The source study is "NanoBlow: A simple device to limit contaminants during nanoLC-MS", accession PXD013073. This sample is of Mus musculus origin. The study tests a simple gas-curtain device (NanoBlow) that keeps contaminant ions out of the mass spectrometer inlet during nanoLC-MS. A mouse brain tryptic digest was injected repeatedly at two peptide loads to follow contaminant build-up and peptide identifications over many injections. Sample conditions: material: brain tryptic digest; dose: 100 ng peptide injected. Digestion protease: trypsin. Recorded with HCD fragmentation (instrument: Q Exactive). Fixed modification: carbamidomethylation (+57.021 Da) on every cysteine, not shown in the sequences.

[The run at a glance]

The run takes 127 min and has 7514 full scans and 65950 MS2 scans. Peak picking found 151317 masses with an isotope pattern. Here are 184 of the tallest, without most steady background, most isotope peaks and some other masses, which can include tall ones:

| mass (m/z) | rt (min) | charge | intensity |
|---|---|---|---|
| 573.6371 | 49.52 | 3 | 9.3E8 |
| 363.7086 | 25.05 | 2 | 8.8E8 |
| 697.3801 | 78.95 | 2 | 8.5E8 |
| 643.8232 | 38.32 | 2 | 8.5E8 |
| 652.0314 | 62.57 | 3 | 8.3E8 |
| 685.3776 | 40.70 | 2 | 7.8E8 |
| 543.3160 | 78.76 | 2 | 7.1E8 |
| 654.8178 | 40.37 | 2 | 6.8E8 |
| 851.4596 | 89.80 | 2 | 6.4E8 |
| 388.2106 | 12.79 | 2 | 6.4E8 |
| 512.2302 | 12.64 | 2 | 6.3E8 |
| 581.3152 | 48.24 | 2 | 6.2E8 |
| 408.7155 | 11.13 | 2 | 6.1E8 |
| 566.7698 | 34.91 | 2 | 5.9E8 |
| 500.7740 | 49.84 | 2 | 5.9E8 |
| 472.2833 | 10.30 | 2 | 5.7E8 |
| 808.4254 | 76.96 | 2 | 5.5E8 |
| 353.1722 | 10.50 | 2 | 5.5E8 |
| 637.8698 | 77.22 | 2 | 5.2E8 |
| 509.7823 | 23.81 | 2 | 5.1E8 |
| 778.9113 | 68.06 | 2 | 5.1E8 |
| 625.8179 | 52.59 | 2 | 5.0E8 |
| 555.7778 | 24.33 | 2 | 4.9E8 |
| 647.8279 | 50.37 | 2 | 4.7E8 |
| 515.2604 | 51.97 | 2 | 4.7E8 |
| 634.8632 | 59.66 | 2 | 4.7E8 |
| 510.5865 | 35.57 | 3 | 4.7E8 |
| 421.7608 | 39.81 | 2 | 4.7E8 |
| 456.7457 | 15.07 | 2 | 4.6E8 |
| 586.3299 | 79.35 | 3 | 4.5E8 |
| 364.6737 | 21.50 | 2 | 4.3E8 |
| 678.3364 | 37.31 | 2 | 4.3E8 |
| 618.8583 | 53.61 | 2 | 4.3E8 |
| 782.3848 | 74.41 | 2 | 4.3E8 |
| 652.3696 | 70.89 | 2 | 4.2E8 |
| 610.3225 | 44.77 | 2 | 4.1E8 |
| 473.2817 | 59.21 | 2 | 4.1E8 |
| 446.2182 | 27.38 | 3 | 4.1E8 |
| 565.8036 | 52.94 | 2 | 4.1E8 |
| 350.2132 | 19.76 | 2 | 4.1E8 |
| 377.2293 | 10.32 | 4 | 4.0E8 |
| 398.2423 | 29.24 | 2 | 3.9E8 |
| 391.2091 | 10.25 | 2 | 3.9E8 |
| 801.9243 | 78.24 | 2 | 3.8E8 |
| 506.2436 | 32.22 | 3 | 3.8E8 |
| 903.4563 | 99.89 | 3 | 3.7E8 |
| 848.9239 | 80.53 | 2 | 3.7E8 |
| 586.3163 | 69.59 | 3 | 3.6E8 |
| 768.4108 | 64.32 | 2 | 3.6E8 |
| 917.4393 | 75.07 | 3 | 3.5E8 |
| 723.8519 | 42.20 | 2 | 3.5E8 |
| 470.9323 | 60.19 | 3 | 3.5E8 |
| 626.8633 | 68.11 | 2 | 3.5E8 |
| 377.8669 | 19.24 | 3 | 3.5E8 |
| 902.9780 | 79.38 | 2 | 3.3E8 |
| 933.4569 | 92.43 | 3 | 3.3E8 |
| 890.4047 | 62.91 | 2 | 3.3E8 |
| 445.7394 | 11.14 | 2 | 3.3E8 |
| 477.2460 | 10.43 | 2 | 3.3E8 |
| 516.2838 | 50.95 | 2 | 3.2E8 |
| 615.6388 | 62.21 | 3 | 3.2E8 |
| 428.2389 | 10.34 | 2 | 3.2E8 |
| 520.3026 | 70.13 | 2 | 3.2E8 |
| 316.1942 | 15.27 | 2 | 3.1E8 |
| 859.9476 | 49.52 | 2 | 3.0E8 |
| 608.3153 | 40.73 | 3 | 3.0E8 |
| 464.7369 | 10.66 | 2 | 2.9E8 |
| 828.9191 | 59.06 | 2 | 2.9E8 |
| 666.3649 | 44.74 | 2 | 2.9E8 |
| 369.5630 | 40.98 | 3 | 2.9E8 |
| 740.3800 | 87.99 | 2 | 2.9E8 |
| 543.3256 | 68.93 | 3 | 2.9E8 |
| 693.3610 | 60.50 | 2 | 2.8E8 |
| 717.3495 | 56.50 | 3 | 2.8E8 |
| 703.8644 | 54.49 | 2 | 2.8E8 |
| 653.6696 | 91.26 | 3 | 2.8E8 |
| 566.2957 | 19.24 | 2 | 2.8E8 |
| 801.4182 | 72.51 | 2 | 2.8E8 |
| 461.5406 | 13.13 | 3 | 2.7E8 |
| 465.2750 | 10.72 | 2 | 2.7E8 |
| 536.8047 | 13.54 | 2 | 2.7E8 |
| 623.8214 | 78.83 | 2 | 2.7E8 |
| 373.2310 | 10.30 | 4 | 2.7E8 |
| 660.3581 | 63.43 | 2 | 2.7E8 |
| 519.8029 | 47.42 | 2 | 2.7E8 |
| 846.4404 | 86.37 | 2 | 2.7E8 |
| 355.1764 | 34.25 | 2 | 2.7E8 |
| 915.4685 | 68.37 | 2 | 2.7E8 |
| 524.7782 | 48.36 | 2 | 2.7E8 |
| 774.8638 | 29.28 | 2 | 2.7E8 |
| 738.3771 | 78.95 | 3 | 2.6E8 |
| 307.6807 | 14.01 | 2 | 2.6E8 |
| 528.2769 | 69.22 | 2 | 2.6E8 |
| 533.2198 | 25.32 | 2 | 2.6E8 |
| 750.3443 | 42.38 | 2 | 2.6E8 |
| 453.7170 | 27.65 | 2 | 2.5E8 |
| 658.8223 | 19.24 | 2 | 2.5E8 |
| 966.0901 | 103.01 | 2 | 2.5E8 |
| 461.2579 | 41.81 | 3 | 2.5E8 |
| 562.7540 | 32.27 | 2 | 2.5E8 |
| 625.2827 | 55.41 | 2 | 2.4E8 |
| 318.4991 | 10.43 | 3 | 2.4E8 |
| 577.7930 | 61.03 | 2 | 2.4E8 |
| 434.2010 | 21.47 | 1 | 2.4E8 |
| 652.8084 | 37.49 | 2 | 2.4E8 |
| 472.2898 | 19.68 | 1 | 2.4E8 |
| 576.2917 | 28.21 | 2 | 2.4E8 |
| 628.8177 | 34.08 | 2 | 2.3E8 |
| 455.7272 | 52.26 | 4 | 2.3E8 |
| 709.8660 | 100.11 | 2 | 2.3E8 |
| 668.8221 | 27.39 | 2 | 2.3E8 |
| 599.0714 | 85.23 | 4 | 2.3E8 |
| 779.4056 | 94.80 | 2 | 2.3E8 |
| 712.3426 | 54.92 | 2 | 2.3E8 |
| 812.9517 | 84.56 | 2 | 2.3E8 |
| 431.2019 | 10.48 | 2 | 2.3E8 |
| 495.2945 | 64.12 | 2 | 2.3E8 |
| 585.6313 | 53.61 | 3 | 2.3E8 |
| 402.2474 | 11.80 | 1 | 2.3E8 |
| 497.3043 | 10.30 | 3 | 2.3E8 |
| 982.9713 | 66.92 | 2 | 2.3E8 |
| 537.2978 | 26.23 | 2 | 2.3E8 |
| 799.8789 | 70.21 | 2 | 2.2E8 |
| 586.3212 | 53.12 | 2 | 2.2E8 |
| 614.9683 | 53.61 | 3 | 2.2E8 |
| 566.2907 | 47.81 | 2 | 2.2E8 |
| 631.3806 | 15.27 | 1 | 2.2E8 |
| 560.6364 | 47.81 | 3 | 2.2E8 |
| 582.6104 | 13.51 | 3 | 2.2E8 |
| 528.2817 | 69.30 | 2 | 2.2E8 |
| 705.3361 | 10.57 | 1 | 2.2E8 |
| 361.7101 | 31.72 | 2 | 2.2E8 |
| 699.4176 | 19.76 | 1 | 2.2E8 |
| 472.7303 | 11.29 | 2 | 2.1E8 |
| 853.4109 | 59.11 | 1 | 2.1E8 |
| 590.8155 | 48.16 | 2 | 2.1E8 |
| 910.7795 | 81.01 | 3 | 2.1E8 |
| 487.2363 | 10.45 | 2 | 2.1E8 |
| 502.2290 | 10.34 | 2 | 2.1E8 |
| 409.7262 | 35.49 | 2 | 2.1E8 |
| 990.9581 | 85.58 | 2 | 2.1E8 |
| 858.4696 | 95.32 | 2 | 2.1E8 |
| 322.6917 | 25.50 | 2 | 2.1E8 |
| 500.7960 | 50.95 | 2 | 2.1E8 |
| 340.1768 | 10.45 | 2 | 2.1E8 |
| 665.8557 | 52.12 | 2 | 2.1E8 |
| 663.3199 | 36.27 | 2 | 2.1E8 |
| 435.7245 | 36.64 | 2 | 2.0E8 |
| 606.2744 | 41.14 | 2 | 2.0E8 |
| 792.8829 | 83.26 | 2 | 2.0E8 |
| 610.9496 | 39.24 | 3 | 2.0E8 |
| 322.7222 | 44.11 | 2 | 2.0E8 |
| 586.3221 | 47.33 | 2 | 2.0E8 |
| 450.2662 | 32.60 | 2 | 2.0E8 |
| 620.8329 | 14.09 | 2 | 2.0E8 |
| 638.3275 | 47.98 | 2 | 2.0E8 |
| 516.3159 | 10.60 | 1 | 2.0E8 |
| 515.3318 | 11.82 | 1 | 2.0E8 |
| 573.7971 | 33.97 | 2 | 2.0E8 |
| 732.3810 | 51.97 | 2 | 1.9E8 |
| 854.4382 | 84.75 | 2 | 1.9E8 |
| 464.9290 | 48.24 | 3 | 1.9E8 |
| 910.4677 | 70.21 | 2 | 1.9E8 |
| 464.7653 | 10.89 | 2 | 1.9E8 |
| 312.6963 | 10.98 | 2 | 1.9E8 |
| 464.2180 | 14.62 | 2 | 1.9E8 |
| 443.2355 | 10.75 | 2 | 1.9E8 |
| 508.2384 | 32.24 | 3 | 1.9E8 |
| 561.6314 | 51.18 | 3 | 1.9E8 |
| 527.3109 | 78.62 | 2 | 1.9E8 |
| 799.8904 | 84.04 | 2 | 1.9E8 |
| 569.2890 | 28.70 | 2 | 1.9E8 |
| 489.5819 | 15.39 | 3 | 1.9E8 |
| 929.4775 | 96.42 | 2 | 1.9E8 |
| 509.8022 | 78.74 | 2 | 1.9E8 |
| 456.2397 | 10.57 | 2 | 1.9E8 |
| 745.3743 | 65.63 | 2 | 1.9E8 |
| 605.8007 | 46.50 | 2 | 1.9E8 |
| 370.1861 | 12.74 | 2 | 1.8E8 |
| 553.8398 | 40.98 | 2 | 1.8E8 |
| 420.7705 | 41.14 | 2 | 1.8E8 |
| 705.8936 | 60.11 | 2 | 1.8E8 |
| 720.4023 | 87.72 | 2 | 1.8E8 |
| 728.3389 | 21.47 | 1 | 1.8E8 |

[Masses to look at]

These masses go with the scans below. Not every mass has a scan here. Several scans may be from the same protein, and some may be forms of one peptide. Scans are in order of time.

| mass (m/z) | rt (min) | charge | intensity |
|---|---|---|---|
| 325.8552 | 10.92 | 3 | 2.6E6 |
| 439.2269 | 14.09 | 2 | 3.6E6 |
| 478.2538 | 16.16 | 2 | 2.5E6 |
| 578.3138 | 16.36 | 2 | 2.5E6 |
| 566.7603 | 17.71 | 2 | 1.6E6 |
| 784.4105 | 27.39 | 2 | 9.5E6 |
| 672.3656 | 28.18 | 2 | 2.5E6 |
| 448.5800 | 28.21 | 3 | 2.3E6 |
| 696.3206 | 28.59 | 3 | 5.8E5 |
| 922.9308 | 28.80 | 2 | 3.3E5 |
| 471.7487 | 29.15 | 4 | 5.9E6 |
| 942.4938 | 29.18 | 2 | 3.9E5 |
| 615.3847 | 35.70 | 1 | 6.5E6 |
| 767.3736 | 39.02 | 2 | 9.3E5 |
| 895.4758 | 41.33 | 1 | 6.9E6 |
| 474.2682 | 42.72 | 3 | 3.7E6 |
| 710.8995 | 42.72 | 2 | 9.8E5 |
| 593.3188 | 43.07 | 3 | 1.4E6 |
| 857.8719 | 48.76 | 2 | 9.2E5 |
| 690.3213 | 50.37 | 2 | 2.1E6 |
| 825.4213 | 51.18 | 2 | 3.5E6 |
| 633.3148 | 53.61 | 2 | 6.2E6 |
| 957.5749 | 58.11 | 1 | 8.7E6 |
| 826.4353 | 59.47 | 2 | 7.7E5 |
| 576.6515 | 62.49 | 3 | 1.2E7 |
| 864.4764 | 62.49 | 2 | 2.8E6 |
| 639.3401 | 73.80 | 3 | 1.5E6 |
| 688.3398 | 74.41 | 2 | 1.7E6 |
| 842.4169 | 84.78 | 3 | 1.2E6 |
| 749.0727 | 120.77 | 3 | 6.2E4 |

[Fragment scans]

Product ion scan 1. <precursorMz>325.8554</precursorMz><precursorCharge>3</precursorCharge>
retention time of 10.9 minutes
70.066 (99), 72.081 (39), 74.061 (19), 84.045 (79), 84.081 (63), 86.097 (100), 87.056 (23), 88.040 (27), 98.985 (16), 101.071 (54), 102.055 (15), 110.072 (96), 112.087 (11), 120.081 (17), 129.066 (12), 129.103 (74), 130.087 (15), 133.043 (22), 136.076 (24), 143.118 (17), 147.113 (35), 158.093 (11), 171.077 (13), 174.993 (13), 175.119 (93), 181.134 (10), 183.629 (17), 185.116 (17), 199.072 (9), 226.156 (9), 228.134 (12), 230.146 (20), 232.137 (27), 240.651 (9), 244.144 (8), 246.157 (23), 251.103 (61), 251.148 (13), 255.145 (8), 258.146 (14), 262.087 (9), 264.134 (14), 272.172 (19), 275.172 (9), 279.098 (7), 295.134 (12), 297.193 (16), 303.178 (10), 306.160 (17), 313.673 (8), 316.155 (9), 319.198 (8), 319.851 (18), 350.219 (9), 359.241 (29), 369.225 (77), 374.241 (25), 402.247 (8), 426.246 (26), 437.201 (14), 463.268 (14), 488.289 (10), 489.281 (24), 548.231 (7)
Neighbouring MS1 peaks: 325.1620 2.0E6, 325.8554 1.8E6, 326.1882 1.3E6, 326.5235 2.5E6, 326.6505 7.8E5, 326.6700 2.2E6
Annotation: 175.119 -> y(1), 303.178 -> y(2), 402.247 -> y(3), 489.281 -> y(4), 313.673 -> y(5)++, 251.148 -> b(2), 350.219 -> b(3), 244.144 -> b(4)++, 158.093 -> y(1)-NH3, 319.851 -> prec-H2O+++, 72.081 -> V immonium, 84.045 -> Q-NH3 immonium, 86.097 -> L/I immonium, 101.071 -> Q immonium, 110.072 -> H immonium, 112.087 -> R-NH3 immonium
Match: HLVHSVQR
Assignment confidence: 99%
Source protein: Disks large-associated protein 4 (Dlgap4, B1AZP2)

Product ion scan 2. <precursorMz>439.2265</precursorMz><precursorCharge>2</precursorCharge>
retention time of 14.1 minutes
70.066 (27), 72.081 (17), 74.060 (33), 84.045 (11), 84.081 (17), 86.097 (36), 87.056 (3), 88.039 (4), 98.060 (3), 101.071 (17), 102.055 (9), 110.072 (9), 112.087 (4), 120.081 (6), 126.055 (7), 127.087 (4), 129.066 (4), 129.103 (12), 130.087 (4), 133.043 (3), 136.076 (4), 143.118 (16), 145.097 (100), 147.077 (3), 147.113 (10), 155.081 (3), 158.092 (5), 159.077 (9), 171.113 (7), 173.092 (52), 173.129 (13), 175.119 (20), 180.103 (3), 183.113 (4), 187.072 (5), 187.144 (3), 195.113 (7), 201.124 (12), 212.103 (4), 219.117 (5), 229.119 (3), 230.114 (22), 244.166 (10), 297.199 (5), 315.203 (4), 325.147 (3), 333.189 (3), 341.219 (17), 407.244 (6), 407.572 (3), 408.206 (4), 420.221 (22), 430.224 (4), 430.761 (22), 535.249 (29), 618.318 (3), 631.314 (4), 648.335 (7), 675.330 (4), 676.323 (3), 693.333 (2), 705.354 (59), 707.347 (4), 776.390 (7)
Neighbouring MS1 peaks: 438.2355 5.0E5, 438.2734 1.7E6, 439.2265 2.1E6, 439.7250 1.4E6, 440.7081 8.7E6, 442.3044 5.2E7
Annotation: 175.119 -> y(1), 333.189 -> y(3), 420.221 -> y(4), 535.249 -> y(5), 648.335 -> y(6), 705.354 -> y(7), 776.390 -> y(8), 173.092 -> b(2), 230.114 -> b(3), 158.092 -> y(1)-NH3, 155.081 -> b(2)-H2O, 212.103 -> b(3)-H2O, 74.060 -> a(1), 145.097 -> a(2), 101.071 -> int. AG-CO, 129.066 -> int. AG, 143.118 -> int. GL-CO, 159.077 -> int. SA, 171.113 -> int. GL, 201.124 -> int. LD-CO, 229.119 -> int. LD, 86.097 -> L/I immonium, 88.039 -> D immonium, 112.087 -> R-NH3 immonium
Match: TAGLDSSAR
Assignment confidence: 99%
Source protein: Contactin-2 (Cntn2, Q61330)

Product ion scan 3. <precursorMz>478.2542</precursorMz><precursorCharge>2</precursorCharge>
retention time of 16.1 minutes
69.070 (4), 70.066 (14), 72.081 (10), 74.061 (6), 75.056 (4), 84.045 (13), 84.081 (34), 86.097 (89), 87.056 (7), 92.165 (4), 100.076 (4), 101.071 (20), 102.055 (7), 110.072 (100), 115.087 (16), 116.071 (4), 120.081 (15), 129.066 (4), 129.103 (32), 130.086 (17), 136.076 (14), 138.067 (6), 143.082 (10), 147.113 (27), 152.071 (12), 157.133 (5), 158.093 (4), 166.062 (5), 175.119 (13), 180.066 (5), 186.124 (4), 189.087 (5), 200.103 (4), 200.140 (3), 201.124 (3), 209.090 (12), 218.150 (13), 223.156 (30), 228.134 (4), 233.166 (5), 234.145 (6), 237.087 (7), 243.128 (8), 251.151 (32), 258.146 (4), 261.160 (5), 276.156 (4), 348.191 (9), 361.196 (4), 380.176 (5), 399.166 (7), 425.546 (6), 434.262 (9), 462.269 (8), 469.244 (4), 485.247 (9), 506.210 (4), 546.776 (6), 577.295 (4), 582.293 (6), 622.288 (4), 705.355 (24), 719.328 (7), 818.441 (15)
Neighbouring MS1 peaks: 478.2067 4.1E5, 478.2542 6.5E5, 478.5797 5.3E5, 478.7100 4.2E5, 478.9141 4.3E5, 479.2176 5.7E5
Annotation: 175.119 -> y(1), 462.269 -> y(4), 577.295 -> y(5), 705.355 -> y(6), 818.441 -> y(7), 251.151 -> b(2), 158.093 -> y(1)-NH3, 361.196 -> b(3)-H2O, 223.156 -> a(2), 469.244 -> prec-H2O++, 201.124 -> int. LS, 84.045 -> Q-NH3 immonium, 86.097 -> L/I immonium, 101.071 -> Q immonium, 110.072 -> H immonium
Match: HLQDLSSR
Assignment confidence: 99%
Source protein: Alpha-2-macroglobulin receptor-associated protein (Lrpap1, P55302)

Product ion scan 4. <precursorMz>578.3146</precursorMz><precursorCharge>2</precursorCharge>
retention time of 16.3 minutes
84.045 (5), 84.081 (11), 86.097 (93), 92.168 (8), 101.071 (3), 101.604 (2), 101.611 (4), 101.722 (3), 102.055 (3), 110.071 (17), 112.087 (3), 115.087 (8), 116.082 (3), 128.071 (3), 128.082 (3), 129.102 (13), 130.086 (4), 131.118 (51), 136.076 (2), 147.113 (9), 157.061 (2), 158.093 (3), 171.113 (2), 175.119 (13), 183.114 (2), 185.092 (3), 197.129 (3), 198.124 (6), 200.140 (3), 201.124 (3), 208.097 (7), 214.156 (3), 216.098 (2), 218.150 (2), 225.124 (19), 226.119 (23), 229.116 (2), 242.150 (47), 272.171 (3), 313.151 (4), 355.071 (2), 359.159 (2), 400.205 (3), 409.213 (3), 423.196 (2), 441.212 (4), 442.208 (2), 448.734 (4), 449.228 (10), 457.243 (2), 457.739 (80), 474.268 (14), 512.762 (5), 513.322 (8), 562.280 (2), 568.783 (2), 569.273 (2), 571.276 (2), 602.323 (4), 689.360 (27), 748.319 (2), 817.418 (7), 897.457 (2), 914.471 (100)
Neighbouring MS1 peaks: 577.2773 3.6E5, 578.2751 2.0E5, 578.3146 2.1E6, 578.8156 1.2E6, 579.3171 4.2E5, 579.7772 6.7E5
Annotation: 175.119 -> y(1), 474.268 -> y(4), 602.323 -> y(5), 689.360 -> y(6), 817.418 -> y(7), 409.213 -> y(7)++, 914.471 -> y(8), 457.739 -> y(8)++, 242.150 -> b(2), 158.093 -> y(1)-NH3, 457.243 -> y(4)-NH3, 400.205 -> y(7)-H2O++, 448.734 -> y(8)-H2O++, 449.228 -> y(8)-NH3++, 512.762 -> y(9)-H2O++, 225.124 -> b(2)-NH3, 214.156 -> a(2), 198.124 -> int. QP-CO, 216.098 -> int. QS, 226.119 -> int. QP, 313.151 -> int. PQS, 441.212 -> int. QPQS, 84.045 -> Q-NH3 immonium, 86.097 -> L/I immonium, 101.071 -> Q immonium, 112.087 -> R-NH3 immonium
Match: LQPQSQPTTR
Assignment confidence: 99%
Source protein: Protein bassoon (Bsn, O88737)

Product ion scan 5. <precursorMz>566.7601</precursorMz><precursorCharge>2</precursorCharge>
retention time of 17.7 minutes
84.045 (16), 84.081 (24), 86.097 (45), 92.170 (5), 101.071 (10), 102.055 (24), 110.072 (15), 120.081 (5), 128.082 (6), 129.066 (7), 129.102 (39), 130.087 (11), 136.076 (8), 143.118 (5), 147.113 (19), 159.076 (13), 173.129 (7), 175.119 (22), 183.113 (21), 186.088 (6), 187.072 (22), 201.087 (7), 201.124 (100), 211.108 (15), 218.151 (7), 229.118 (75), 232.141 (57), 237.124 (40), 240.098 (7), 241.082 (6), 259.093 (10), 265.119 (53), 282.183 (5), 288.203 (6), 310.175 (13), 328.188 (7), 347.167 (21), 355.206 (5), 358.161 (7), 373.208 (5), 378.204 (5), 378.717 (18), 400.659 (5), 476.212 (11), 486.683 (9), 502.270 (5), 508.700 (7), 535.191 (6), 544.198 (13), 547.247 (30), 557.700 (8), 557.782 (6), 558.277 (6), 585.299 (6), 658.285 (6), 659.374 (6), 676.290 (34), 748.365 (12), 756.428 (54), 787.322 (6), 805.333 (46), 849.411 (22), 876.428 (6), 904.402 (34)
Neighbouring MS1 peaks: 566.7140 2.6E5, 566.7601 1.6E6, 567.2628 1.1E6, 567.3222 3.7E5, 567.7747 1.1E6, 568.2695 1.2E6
Annotation: 175.119 -> y(1), 805.333 -> y(6), 904.402 -> y(7), 229.118 -> b(2), 328.188 -> b(3), 787.322 -> y(6)-H2O, 211.108 -> b(2)-H2O, 310.175 -> b(3)-H2O, 201.124 -> a(2), 84.045 -> E-H2O immonium, 102.055 -> E immonium, 136.076 -> Y immonium
Match: VEVYGCSYR
Assignment confidence: 90%
Source protein: Contactin-associated protein like 5-3 (Cntnap5c, Q0V8T7)

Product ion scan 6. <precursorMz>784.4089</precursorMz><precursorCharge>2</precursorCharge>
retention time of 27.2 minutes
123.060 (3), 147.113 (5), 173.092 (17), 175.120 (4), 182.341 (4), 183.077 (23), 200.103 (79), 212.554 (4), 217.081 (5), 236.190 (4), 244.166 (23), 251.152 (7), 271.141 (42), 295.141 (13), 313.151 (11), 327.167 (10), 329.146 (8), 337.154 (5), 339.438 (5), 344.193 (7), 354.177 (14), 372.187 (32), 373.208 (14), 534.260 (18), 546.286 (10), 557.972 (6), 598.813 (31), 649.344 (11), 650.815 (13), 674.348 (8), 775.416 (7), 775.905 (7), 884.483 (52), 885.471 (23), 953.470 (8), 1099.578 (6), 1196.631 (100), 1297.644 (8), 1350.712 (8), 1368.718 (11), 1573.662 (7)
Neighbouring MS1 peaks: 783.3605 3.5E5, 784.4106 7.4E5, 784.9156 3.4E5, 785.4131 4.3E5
Annotation: 147.113 -> y(1), 244.166 -> y(2), 546.286 -> y(5), 674.348 -> y(6), 884.483 -> y(8), 1099.578 -> y(10), 1196.631 -> y(11), 598.813 -> y(11)++, 649.344 -> y(12)++, 1368.718 -> y(13), 200.103 -> b(2), 271.141 -> b(3), 372.187 -> b(4), 1350.712 -> y(13)-H2O, 183.077 -> b(2)-NH3, 354.177 -> b(4)-H2O, 344.193 -> a(4), 173.092 -> int. AT, 295.141 -> int. PSQ-H2O, 313.151 -> int. PSQ
Match: AQATPSQPLQSSQPK
Assignment confidence: 99%
Source protein: AP2-associated protein kinase 1 (Aak1, Q3UHJ0)

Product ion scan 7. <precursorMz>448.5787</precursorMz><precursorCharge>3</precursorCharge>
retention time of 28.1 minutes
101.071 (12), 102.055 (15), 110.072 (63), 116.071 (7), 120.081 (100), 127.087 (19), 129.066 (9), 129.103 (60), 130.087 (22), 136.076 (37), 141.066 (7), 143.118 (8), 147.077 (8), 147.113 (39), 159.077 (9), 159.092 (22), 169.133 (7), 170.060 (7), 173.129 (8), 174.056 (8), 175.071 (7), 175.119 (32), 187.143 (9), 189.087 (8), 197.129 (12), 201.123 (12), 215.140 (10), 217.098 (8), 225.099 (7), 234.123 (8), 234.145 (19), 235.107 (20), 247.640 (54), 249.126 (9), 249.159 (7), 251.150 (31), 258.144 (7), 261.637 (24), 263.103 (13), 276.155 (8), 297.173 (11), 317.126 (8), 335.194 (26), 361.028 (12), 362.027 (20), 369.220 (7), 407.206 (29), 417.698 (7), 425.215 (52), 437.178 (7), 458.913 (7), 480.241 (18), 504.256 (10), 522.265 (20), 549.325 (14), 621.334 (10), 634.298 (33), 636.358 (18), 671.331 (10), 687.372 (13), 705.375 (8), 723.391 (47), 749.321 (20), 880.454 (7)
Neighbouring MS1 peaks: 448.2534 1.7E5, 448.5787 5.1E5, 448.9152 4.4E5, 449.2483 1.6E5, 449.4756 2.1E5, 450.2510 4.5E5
Annotation: 147.113 -> y(1), 234.145 -> y(2), 335.194 -> y(3), 549.325 -> y(5), 636.358 -> y(6), 723.391 -> y(7), 251.150 -> b(2), 425.215 -> b(4), 522.265 -> b(5), 261.637 -> b(5)++, 621.334 -> b(6), 129.103 -> y(1)-H2O, 130.087 -> y(1)-NH3, 705.375 -> y(7)-H2O, 407.206 -> b(4)-H2O, 504.256 -> b(5)-H2O, 110.072 -> H immonium
Match: LHSSPVSSTLTSK
Assignment confidence: 99%
Source protein: Protein bassoon (Bsn, O88737)

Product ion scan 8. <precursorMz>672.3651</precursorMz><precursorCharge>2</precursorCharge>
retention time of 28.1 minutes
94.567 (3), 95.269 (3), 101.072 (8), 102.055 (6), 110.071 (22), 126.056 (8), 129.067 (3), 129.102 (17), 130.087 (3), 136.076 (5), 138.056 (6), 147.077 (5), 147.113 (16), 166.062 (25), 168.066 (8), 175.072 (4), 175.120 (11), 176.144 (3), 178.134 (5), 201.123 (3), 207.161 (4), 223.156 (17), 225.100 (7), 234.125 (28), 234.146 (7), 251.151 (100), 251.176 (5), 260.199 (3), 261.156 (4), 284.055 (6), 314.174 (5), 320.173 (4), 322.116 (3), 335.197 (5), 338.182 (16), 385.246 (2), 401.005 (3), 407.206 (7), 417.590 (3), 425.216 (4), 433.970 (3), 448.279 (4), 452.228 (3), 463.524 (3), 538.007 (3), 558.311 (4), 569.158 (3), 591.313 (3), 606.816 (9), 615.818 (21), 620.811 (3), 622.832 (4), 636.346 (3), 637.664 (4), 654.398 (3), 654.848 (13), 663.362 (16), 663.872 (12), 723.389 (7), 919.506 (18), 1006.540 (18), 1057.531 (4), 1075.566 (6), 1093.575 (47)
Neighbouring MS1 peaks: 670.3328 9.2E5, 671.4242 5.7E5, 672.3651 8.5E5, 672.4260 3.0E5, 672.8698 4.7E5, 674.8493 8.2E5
The same neutral mass as scan 7, in a different charge state and at about the same time. The peaks in common include that scan's b(2), b(4), y(1), y(2), y(3), y(6) and y(7).
Annotation: 147.113 -> y(1), 234.146 -> y(2), 335.197 -> y(3), 448.279 -> y(4), 636.346 -> y(6), 723.389 -> y(7), 919.506 -> y(9), 1006.540 -> y(10), 1093.575 -> y(11), 615.818 -> y(12)++, 251.151 -> b(2), 338.182 -> b(3), 425.216 -> b(4), 129.102 -> y(1)-H2O, 130.087 -> y(1)-NH3, 1075.566 -> y(11)-H2O, 606.816 -> y(12)-H2O++, 320.173 -> b(3)-H2O, 407.206 -> b(4)-H2O, 223.156 -> a(2), 663.362 -> prec-H2O++, 147.077 -> int. SS-CO, 175.072 -> int. SS, 225.100 -> int. HS, 110.071 -> H immonium
Match: LHSSPVSSTLTSK
Assignment confidence: 99%
Source protein: Protein bassoon (Bsn, O88737)

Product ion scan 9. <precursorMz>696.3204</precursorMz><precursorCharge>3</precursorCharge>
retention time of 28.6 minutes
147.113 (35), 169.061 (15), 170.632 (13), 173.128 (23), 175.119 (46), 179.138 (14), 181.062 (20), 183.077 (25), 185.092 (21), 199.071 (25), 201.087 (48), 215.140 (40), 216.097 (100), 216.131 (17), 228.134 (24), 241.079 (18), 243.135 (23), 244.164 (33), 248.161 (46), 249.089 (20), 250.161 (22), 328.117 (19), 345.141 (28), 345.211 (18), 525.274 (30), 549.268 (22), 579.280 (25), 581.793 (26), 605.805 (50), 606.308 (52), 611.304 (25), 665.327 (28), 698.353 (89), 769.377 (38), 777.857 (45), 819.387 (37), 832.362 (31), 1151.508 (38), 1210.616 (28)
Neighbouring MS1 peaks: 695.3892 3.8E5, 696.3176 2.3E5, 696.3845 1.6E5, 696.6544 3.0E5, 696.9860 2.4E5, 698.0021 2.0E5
Annotation: 147.113 -> y(1), 244.164 -> y(2), 345.211 -> y(3), 611.304 -> y(5), 698.353 -> y(6), 769.377 -> y(7), 1210.616 -> y(12), 605.805 -> y(12)++, 777.857 -> y(15)++, 216.097 -> b(2), 345.141 -> b(3), 199.071 -> b(2)-NH3, 328.117 -> b(3)-NH3, 185.092 -> int. PS, 606.308 -> y(12)++ 13C
Match: SQETSCPSPASSVASHETPK
Assignment confidence: 99%
Source protein: Synergin gamma (Synrg, Q5SV85)

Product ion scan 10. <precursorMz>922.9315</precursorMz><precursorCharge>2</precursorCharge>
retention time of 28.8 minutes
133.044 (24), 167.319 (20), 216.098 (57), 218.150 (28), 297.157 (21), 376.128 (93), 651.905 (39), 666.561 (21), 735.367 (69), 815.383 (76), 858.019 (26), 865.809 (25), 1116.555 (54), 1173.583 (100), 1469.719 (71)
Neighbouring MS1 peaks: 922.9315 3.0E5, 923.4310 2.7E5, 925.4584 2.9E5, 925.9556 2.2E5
Annotation: 218.150 -> y(2), 1116.555 -> y(11), 1173.583 -> y(12), 1469.719 -> y(15), 735.367 -> y(15)++, 815.383 -> y(16)++, 216.098 -> b(2), 376.128 -> b(3), 297.157 -> int. PAQ, 133.044 -> C(cam) immonium
Match: SQCPAQGPAGSNEETIAK
Assignment confidence: 90%
Source protein: NAC-alpha domain-containing protein 1 (Nacad, Q5SWP3)

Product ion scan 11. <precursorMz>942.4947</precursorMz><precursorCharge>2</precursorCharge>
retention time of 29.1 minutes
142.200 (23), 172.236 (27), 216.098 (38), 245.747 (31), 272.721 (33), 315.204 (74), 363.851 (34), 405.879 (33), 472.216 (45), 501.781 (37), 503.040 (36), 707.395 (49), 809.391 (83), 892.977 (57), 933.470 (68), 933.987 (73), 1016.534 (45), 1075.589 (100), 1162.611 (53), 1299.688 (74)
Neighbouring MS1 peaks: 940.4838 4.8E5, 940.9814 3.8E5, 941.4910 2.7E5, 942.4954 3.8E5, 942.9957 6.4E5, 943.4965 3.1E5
Annotation: 315.204 -> y(3), 707.395 -> y(7), 1075.589 -> y(11), 1162.611 -> y(12), 1299.688 -> y(13), 216.098 -> b(2), 472.216 -> b(4), 809.391 -> b(7), 933.987 -> prec-NH3++
Match: SQQQLHSPALSPAHSPAK
Assignment confidence: 90%
Source protein: Protein bassoon (Bsn, O88737)

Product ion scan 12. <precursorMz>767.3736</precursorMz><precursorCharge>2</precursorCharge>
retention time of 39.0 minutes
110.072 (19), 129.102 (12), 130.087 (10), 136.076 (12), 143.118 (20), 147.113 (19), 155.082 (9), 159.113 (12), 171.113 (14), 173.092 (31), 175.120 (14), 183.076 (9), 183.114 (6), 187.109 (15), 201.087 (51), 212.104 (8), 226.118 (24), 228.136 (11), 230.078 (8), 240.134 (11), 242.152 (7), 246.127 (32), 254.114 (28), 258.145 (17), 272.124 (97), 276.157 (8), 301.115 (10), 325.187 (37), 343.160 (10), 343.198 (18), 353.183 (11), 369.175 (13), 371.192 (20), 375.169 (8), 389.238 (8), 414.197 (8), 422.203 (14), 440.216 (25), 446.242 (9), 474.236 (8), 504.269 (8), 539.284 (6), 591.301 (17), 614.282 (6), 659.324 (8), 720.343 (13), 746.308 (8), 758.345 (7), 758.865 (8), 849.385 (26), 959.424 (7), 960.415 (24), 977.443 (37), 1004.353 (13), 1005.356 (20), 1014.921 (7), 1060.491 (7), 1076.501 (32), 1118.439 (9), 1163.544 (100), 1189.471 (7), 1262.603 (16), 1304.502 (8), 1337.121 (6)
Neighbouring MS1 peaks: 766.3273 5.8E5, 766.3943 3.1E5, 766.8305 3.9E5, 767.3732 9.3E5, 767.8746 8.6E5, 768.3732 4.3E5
Annotation: 147.113 -> y(1), 276.157 -> y(2), 389.238 -> y(3), 504.269 -> y(4), 591.301 -> y(5), 720.343 -> y(6), 849.385 -> y(7), 977.443 -> y(8), 1076.501 -> y(9), 1163.544 -> y(10), 1262.603 -> y(11), 201.087 -> b(2), 272.124 -> b(3), 371.192 -> b(4), 129.102 -> y(1)-H2O, 130.087 -> y(1)-NH3, 258.145 -> y(2)-H2O, 959.424 -> y(8)-H2O, 960.415 -> y(8)-NH3, 183.076 -> b(2)-H2O, 254.114 -> b(3)-H2O, 353.183 -> b(4)-H2O, 440.216 -> b(5)-H2O, 539.284 -> b(6)-H2O, 173.092 -> a(2), 343.198 -> a(4), 758.865 -> prec-NH3++, 143.118 -> int. AV-CO, 159.113 -> int. VS-CO, 171.113 -> int. AV, 187.109 -> int. VS, 228.136 -> int. VQ, 242.152 -> int. AAV
Match: EAAVSVQEESDLEK
Assignment confidence: 99%
Source protein: Cytoplasmic dynein 1 intermediate chain 2 (Dync1i2, O88487)

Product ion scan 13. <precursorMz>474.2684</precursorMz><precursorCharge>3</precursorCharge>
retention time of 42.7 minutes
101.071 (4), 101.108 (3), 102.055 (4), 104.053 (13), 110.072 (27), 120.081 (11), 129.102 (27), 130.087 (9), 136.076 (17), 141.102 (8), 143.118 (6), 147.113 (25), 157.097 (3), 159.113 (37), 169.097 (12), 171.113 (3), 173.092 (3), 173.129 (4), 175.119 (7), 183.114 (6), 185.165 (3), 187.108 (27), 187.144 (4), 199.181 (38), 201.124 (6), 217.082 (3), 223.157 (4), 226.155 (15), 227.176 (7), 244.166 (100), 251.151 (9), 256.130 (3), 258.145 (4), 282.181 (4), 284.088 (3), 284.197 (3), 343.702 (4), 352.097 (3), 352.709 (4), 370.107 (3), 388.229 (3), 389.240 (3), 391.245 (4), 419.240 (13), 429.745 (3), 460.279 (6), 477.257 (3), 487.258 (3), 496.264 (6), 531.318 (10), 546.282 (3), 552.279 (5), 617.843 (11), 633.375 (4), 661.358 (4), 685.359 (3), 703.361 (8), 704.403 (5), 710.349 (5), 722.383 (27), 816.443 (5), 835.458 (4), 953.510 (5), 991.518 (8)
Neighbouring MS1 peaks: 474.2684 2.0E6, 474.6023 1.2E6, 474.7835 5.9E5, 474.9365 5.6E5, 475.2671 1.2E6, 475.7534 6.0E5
Annotation: 147.113 -> y(1), 244.166 -> y(2), 703.361 -> y(7), 816.443 -> y(8), 953.510 -> y(9), 477.257 -> y(9)++, 617.843 -> y(12)++, 661.358 -> y(13)++, 187.108 -> b(2), 129.102 -> y(1)-H2O, 130.087 -> y(1)-NH3, 226.155 -> y(2)-H2O, 685.359 -> y(7)-H2O, 169.097 -> b(2)-H2O, 159.113 -> a(2), 173.092 -> int. TA, 217.082 -> int. TD, 223.157 -> int. IH-CO, 251.151 -> int. IH, 256.130 -> int. SPA, 282.181 -> int. PAI, 419.240 -> int. PAIH, 633.375 -> int. PAIHIT, 101.108 -> K immonium, 110.072 -> H immonium
Match: VSPAIHITAATDPK
Assignment confidence: 99%
Source protein: Protein bassoon (Bsn, O88737)

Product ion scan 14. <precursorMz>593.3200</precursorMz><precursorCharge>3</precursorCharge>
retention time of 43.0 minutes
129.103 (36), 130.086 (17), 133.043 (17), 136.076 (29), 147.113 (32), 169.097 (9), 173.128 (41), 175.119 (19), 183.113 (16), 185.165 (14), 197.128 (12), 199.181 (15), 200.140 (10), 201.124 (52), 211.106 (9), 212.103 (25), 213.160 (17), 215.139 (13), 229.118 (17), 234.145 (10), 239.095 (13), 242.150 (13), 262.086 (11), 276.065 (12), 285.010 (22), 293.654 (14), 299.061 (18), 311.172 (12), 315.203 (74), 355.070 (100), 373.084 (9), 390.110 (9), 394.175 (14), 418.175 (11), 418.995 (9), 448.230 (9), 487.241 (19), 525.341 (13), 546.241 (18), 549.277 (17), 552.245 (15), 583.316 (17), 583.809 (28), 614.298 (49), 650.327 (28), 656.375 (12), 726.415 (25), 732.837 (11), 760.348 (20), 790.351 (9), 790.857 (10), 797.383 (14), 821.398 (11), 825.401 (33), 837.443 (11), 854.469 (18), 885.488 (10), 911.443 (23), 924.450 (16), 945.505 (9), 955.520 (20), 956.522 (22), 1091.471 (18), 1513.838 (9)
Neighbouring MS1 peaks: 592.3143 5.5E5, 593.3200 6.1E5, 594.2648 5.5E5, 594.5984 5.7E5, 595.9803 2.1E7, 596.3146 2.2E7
Annotation: 147.113 -> y(1), 315.203 -> y(3), 525.341 -> y(5), 726.415 -> y(7), 854.469 -> y(8), 418.175 -> b(3), 614.298 -> b(5), 129.103 -> y(1)-H2O, 130.086 -> y(1)-NH3, 200.140 -> y(2)-H2O, 201.124 -> y(2)-NH3, 837.443 -> y(8)-NH3, 311.172 -> int. VPN, 133.043 -> C(cam) immonium
Match: KECPVPNVQNSPIPAK
Assignment confidence: 99%
Source protein: AP2-associated protein kinase 1 (Aak1, Q3UHJ0)
Probably co-isolated: CDNFTTSWR, charge 2, m/z 593.76; its peaks: 175.119 -> y(1), 276.065 -> b(2), 390.110 -> b(3), 448.230 -> y(3), 549.277 -> y(4), 650.327 -> y(5), 911.443 -> y(7)

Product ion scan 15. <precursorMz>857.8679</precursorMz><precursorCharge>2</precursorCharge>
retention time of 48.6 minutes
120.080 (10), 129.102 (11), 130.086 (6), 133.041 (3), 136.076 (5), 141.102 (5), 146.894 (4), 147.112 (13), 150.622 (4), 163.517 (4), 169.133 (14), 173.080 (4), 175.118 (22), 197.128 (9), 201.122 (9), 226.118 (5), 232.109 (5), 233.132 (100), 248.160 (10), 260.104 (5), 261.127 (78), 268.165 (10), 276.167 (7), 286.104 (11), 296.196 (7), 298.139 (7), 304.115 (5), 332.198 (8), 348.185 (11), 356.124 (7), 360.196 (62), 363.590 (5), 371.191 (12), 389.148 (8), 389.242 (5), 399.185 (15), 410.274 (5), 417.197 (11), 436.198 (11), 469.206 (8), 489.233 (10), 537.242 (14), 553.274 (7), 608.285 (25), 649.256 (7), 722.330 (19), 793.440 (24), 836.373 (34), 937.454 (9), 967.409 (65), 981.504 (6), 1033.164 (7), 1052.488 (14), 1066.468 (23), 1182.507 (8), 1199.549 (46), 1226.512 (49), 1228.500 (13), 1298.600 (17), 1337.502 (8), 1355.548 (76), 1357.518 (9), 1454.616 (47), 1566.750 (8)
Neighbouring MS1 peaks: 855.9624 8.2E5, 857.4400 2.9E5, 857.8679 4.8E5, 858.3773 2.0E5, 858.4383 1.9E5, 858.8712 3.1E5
Annotation: 175.118 -> y(1), 276.167 -> y(2), 436.198 -> y(3), 537.242 -> y(4), 608.285 -> y(5), 722.330 -> y(6), 836.373 -> y(7), 967.409 -> y(8), 1066.468 -> y(9), 1226.512 -> y(10), 1355.548 -> y(11), 1454.616 -> y(12), 261.127 -> b(2), 360.196 -> b(3), 489.233 -> b(4), 649.256 -> b(5), 197.128 -> b(2)-CH4SO, 296.196 -> b(3)-CH4SO, 233.132 -> a(2), 332.198 -> a(3), 389.148 -> int. VEC
Match: M(ox)IVECVMNNATCTR
Assignment confidence: 90%
Source protein: Fatty acid-binding protein 5 (Fabp5, Q05816)

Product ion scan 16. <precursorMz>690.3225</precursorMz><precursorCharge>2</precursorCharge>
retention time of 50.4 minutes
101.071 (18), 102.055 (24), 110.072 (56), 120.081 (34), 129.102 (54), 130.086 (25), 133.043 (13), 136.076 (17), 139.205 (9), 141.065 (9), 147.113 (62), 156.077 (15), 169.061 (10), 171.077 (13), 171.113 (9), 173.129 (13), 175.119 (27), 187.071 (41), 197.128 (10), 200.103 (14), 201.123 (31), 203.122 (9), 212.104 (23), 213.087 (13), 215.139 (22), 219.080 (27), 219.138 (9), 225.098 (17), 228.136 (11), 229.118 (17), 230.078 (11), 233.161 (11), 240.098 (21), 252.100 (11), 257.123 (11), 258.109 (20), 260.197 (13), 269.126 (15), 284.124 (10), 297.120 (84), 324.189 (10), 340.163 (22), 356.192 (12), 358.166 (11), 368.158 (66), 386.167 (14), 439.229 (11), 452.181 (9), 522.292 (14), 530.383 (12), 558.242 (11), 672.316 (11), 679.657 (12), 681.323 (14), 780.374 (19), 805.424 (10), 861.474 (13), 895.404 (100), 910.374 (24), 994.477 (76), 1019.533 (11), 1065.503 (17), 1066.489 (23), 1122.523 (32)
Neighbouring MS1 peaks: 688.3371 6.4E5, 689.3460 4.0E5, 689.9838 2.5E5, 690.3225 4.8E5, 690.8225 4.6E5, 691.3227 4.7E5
Annotation: 147.113 -> y(1), 260.197 -> y(2), 522.292 -> y(4), 780.374 -> y(6), 895.404 -> y(7), 994.477 -> y(8), 1065.503 -> y(9), 1122.523 -> y(10), 187.071 -> b(2), 258.109 -> b(3), 386.167 -> b(5), 129.102 -> y(1)-H2O, 130.086 -> y(1)-NH3, 169.061 -> b(2)-H2O, 240.098 -> b(3)-H2O, 297.120 -> b(4)-H2O, 368.158 -> b(5)-H2O, 102.055 -> a(1), 681.323 -> prec-H2O++, 171.113 -> int. AV, 200.103 -> int. AGA, 228.136 -> int. GAV, 257.123 -> int. GAGA, 120.081 -> F immonium
Match: EGAGAVDEEDFIK
Assignment confidence: 99%
Source protein: CLIP-associating protein 1 (Clasp1, Q80TV8)

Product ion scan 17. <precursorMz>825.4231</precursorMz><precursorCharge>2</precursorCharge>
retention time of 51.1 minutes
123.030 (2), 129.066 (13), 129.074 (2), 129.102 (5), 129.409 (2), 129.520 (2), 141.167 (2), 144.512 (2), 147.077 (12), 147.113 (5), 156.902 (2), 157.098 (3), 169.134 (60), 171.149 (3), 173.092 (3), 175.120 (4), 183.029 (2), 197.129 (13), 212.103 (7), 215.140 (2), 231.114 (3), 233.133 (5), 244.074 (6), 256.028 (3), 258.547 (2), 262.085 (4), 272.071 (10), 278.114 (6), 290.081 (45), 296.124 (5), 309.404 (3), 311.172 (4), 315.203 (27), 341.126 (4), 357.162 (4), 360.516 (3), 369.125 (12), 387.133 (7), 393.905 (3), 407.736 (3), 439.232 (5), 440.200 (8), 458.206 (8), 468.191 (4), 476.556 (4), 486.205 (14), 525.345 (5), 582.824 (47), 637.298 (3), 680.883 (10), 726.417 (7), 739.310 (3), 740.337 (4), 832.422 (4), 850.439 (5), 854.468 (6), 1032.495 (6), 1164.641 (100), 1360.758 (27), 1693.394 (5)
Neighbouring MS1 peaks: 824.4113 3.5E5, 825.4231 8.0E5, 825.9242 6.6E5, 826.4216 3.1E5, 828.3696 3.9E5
Compared with scan 14, the neutral mass is about 128.11 Da lighter. Recurring here: scan 14's y(1), y(3), y(5), y(7) and y(8).
Annotation: 147.113 -> y(1), 315.203 -> y(3), 525.345 -> y(5), 726.417 -> y(7), 854.468 -> y(8), 1164.641 -> y(11), 582.824 -> y(11)++, 1360.758 -> y(13), 680.883 -> y(13)++, 290.081 -> b(2), 387.133 -> b(3), 486.205 -> b(4), 129.102 -> y(1)-H2O, 272.071 -> b(2)-H2O, 369.125 -> b(3)-H2O, 468.191 -> b(4)-H2O, 262.085 -> a(2), 458.206 -> a(4), 169.134 -> int. PV-CO, 197.129 -> int. PV, 212.103 -> int. PN, 311.172 -> int. VPN, 357.162 -> int. CPV, 439.232 -> int. PNVQ
Match: ECPVPNVQNSPIPAK
Assignment confidence: 99%
Source protein: AP2-associated protein kinase 1 (Aak1, Q3UHJ0)

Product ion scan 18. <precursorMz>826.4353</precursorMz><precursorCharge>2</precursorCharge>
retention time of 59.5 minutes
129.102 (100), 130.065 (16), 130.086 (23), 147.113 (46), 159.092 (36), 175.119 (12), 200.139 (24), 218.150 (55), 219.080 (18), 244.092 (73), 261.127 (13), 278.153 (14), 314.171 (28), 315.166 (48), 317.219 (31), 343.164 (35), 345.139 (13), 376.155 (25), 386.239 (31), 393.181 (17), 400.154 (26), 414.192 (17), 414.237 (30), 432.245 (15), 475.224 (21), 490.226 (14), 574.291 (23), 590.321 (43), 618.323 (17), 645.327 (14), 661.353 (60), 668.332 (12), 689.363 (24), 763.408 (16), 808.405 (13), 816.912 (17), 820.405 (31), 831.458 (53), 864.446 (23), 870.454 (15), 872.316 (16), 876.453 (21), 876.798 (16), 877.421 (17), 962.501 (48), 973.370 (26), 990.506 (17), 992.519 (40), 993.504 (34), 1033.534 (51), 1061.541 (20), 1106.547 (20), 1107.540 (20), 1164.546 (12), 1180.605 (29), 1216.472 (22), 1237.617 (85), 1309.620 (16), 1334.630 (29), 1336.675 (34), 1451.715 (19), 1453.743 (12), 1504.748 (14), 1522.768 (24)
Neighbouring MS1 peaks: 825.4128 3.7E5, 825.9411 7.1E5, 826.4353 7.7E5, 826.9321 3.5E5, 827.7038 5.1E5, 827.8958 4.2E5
Annotation: no ion series assigned
Match: no reliable match

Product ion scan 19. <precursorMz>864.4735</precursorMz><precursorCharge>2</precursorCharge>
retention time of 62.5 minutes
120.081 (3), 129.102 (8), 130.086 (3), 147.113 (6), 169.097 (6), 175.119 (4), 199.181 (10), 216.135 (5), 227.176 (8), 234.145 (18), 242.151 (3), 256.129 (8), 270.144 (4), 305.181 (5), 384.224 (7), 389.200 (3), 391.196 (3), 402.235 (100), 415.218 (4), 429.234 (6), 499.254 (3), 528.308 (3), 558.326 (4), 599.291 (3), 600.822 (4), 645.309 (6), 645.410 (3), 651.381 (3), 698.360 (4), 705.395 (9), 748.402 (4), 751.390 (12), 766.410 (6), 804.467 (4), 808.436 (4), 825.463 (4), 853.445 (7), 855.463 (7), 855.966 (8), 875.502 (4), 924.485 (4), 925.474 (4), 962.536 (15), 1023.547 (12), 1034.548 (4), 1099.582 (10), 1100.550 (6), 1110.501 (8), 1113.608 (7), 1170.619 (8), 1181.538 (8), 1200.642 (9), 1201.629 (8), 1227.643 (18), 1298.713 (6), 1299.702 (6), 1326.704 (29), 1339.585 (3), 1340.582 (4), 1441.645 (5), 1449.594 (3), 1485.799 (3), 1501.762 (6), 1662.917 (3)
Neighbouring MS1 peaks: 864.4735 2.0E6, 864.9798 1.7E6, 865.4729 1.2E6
Annotation: 147.113 -> y(1), 234.145 -> y(2), 305.181 -> y(3), 402.235 -> y(4), 558.326 -> y(6), 705.395 -> y(7), 804.467 -> y(8), 875.502 -> y(9), 962.536 -> y(10), 1099.582 -> y(11), 1200.642 -> y(12), 600.822 -> y(12)++, 1299.702 -> y(13), 1501.762 -> y(15), 751.390 -> y(15)++, 227.176 -> b(2), 429.234 -> b(4), 528.308 -> b(5), 766.410 -> b(7), 853.445 -> b(8), 924.485 -> b(9), 1023.547 -> b(10), 1170.619 -> b(11), 1227.643 -> b(12), 1326.704 -> b(13), 129.102 -> y(1)-H2O, 130.086 -> y(1)-NH3, 216.135 -> y(2)-H2O, 384.224 -> y(4)-H2O, 748.402 -> b(7)-H2O, 199.181 -> a(2), 1298.713 -> a(13), 855.463 -> prec-H2O++, 855.966 -> prec-NH3++, 169.097 -> int. PA, 256.129 -> int. PAS, 415.218 -> int. LSDV, 120.081 -> F immonium
Match: ILSDVTHSAVFGVPASK
Assignment confidence: 99%
Source protein: AP2-associated protein kinase 1 (Aak1, Q3UHJ0)

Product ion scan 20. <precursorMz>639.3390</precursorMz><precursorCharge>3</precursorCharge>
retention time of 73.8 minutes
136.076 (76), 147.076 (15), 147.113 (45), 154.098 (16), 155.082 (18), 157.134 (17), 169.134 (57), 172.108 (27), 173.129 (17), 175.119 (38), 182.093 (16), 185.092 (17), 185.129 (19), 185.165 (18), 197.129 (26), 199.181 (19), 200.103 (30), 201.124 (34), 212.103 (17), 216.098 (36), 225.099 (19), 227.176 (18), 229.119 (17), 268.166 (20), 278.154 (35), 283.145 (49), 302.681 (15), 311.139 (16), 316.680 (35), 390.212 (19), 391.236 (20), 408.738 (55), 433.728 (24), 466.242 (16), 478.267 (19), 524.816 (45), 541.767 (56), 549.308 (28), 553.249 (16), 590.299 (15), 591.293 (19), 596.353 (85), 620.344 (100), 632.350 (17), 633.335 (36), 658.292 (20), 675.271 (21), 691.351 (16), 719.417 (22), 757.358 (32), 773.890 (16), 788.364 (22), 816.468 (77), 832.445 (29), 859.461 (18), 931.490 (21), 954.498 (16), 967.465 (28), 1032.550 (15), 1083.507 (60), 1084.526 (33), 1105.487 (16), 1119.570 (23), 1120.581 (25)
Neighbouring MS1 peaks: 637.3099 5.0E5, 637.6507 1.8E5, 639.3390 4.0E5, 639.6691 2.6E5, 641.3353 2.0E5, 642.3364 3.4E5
Annotation: 147.113 -> y(1), 278.154 -> y(2), 391.236 -> y(3), 478.267 -> y(4), 549.308 -> y(5), 620.344 -> y(6), 719.417 -> y(7), 816.468 -> y(8), 408.738 -> y(8)++, 931.490 -> y(9), 466.242 -> y(9)++, 1032.550 -> y(10), 1119.570 -> y(11), 200.103 -> b(2), 182.093 -> b(2)-H2O, 632.350 -> b(6)-H2O, 316.680 -> b(6)-H2O++, 390.212 -> b(7)-H2O++, 433.728 -> b(8)-H2O++, 1083.507 -> b(10)-NH3, 541.767 -> b(10)-H2O++, 590.299 -> b(11)-H2O++, 172.108 -> a(2), 633.335 -> prec-H2O+++, 157.134 -> int. AI-CO, 169.134 -> int. PV-CO, 173.129 -> int. LS-CO, 185.129 -> int. AI, 197.129 -> int. PV, 199.181 -> int. IL-CO, 201.124 -> int. LS, 225.099 -> int. SH, 227.176 -> int. IL, 268.166 -> int. PVA, 1120.581 -> y(11) 13C
Match: QAILSHFSTDPVAASIMK
Assignment confidence: 99%
Source protein: UBX domain-containing protein 6 (Ubxn6, Q99PL6)

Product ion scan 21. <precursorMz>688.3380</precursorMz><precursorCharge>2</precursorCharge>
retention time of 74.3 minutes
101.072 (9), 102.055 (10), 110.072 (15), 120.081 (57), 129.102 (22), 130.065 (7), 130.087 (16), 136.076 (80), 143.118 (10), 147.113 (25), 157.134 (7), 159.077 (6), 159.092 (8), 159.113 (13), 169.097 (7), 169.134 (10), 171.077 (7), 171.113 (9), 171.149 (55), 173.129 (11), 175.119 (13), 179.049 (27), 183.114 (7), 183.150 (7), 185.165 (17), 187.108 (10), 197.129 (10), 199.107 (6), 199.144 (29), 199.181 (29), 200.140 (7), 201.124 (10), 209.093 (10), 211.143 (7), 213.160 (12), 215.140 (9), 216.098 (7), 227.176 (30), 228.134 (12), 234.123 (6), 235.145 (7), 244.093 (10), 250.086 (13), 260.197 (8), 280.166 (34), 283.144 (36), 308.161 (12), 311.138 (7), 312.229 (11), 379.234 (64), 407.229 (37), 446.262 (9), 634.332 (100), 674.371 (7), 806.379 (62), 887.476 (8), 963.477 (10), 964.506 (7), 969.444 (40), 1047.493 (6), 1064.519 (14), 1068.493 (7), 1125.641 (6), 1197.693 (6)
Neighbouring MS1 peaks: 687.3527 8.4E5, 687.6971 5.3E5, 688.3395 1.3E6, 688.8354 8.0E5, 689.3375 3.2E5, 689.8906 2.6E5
Annotation: 175.119 -> y(1), 634.332 -> y(5), 806.379 -> y(7), 969.444 -> y(8), 209.093 -> b(2), 308.161 -> b(3), 407.229 -> b(4), 280.166 -> a(3), 379.234 -> a(4), 101.072 -> Q immonium, 120.081 -> F immonium, 136.076 -> Y immonium
Match: (pyro)-QPVVYGDPFQSR
Assignment confidence: 99%
Source protein: Protein bassoon (Bsn, O88737)

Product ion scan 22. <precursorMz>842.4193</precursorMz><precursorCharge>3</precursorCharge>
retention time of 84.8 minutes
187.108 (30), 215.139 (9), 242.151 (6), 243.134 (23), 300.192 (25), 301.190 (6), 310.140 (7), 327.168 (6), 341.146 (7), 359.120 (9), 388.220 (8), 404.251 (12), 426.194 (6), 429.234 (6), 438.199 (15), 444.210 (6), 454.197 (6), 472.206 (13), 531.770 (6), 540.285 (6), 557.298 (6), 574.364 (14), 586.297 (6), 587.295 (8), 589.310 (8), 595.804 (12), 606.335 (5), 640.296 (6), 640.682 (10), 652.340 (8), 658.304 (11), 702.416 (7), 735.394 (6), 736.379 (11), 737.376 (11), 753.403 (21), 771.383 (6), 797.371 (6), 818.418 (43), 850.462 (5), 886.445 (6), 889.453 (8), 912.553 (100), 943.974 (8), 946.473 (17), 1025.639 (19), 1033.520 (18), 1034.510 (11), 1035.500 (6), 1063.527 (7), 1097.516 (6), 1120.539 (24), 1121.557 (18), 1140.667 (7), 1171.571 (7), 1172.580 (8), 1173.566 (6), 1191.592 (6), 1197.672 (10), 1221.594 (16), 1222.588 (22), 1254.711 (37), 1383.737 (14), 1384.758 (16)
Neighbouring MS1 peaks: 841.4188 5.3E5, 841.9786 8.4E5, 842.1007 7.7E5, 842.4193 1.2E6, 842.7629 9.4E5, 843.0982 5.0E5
Annotation: 301.190 -> y(3), 388.220 -> y(4), 818.418 -> y(7), 889.453 -> y(8), 946.473 -> y(9), 1033.520 -> y(10), 1120.539 -> y(11), 1221.594 -> y(12), 886.445 -> y(17)++, 242.151 -> b(2), 606.335 -> b(5), 753.403 -> b(6), 850.462 -> b(7), 531.770 -> b(9)++, 595.804 -> b(10)++, 652.340 -> b(11)++, 589.310 -> b(5)-NH3, 735.394 -> b(6)-H2O, 736.379 -> b(6)-NH3, 1172.580 -> b(10)-H2O, 1173.566 -> b(10)-NH3, 587.295 -> b(10)-NH3++, 737.376 -> b(13)-H2O++, 310.140 -> int. PPD, 341.146 -> int. PDQ, 438.199 -> int. PPDQ, 1222.588 -> y(12) 13C
Match: QLLHNFPPDQLTSSGAPFWSGPK via the M+1 peak
Assignment confidence: 90%
Source protein: Ubiquitin-like modifier-activating enzyme 1 (Uba1, Q02053)

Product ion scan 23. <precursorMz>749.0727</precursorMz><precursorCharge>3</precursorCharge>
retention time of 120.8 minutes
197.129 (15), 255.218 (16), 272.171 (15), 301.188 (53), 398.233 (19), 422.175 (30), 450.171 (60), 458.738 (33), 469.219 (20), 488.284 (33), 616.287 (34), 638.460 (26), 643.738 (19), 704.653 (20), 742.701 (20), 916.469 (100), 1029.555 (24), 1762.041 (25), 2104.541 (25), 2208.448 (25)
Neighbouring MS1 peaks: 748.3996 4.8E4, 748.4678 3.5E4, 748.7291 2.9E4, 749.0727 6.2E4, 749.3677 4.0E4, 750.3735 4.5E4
Annotation: no ion series assigned
Match: not identified

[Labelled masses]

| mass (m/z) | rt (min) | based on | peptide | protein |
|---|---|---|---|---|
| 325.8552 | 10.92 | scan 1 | HLVHSVQR | Dlgap4 |
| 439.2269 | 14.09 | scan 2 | TAGLDSSAR | Cntn2 |
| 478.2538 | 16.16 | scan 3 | HLQDLSSR | Lrpap1 |
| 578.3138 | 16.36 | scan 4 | LQPQSQPTTR | Bsn |
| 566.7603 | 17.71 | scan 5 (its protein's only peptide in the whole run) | VEVYGCSYR | Cntnap5c (rests on one peptide) |
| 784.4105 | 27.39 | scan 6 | AQATPSQPLQSSQPK | Aak1 |
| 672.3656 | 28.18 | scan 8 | LHSSPVSSTLTSK | Bsn |
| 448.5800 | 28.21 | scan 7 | LHSSPVSSTLTSK | Bsn |
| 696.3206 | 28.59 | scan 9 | SQETSCPSPASSVASHETPK | Synrg |
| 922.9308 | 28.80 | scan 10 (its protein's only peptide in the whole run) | SQCPAQGPAGSNEETIAK | Nacad (rests on one peptide) |
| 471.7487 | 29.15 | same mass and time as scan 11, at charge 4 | SQQQLHSPALSPAHSPAK | Bsn |
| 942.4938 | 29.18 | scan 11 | SQQQLHSPALSPAHSPAK | Bsn |
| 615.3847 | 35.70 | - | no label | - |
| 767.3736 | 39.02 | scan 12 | EAAVSVQEESDLEK | Dync1i2 |
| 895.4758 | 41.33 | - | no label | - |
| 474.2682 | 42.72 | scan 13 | VSPAIHITAATDPK | Bsn |
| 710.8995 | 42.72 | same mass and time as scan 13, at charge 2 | VSPAIHITAATDPK | Bsn |
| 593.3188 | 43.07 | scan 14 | KECPVPNVQNSPIPAK | Aak1 |
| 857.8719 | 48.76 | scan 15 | M(ox)IVECVMNNATCTR | Fabp5 |
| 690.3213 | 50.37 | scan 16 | EGAGAVDEEDFIK | Clasp1 |
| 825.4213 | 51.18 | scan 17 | ECPVPNVQNSPIPAK | Aak1 |
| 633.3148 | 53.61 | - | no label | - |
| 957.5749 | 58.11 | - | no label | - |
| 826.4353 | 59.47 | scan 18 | no label | - |
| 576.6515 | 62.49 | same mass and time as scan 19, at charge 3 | ILSDVTHSAVFGVPASK | Aak1 |
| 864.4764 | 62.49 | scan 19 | ILSDVTHSAVFGVPASK | Aak1 |
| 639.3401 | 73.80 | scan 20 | QAILSHFSTDPVAASIMK | Ubxn6 |
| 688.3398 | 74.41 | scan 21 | (pyro)-QPVVYGDPFQSR | Bsn |
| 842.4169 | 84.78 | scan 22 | QLLHNFPPDQLTSSGAPFWSGPK via the M+1 peak | Uba1 |
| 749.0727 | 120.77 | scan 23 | no label | - |

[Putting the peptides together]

- Scans 4, 7, 8, 11, 13 and 21: 5 peptides of Protein bassoon (Bsn, O88737). These scans cover residues 235-252, 1367-1379, 1752-1763, 2693-2706 and 3814-3823 of its 3942 residues.
- Scans 6, 14, 17 and 19: 4 peptides of AP2-associated protein kinase 1 (Aak1, Q3UHJ0). These scans cover residues 317-332, 420-434 and 633-649 of its 959 residues.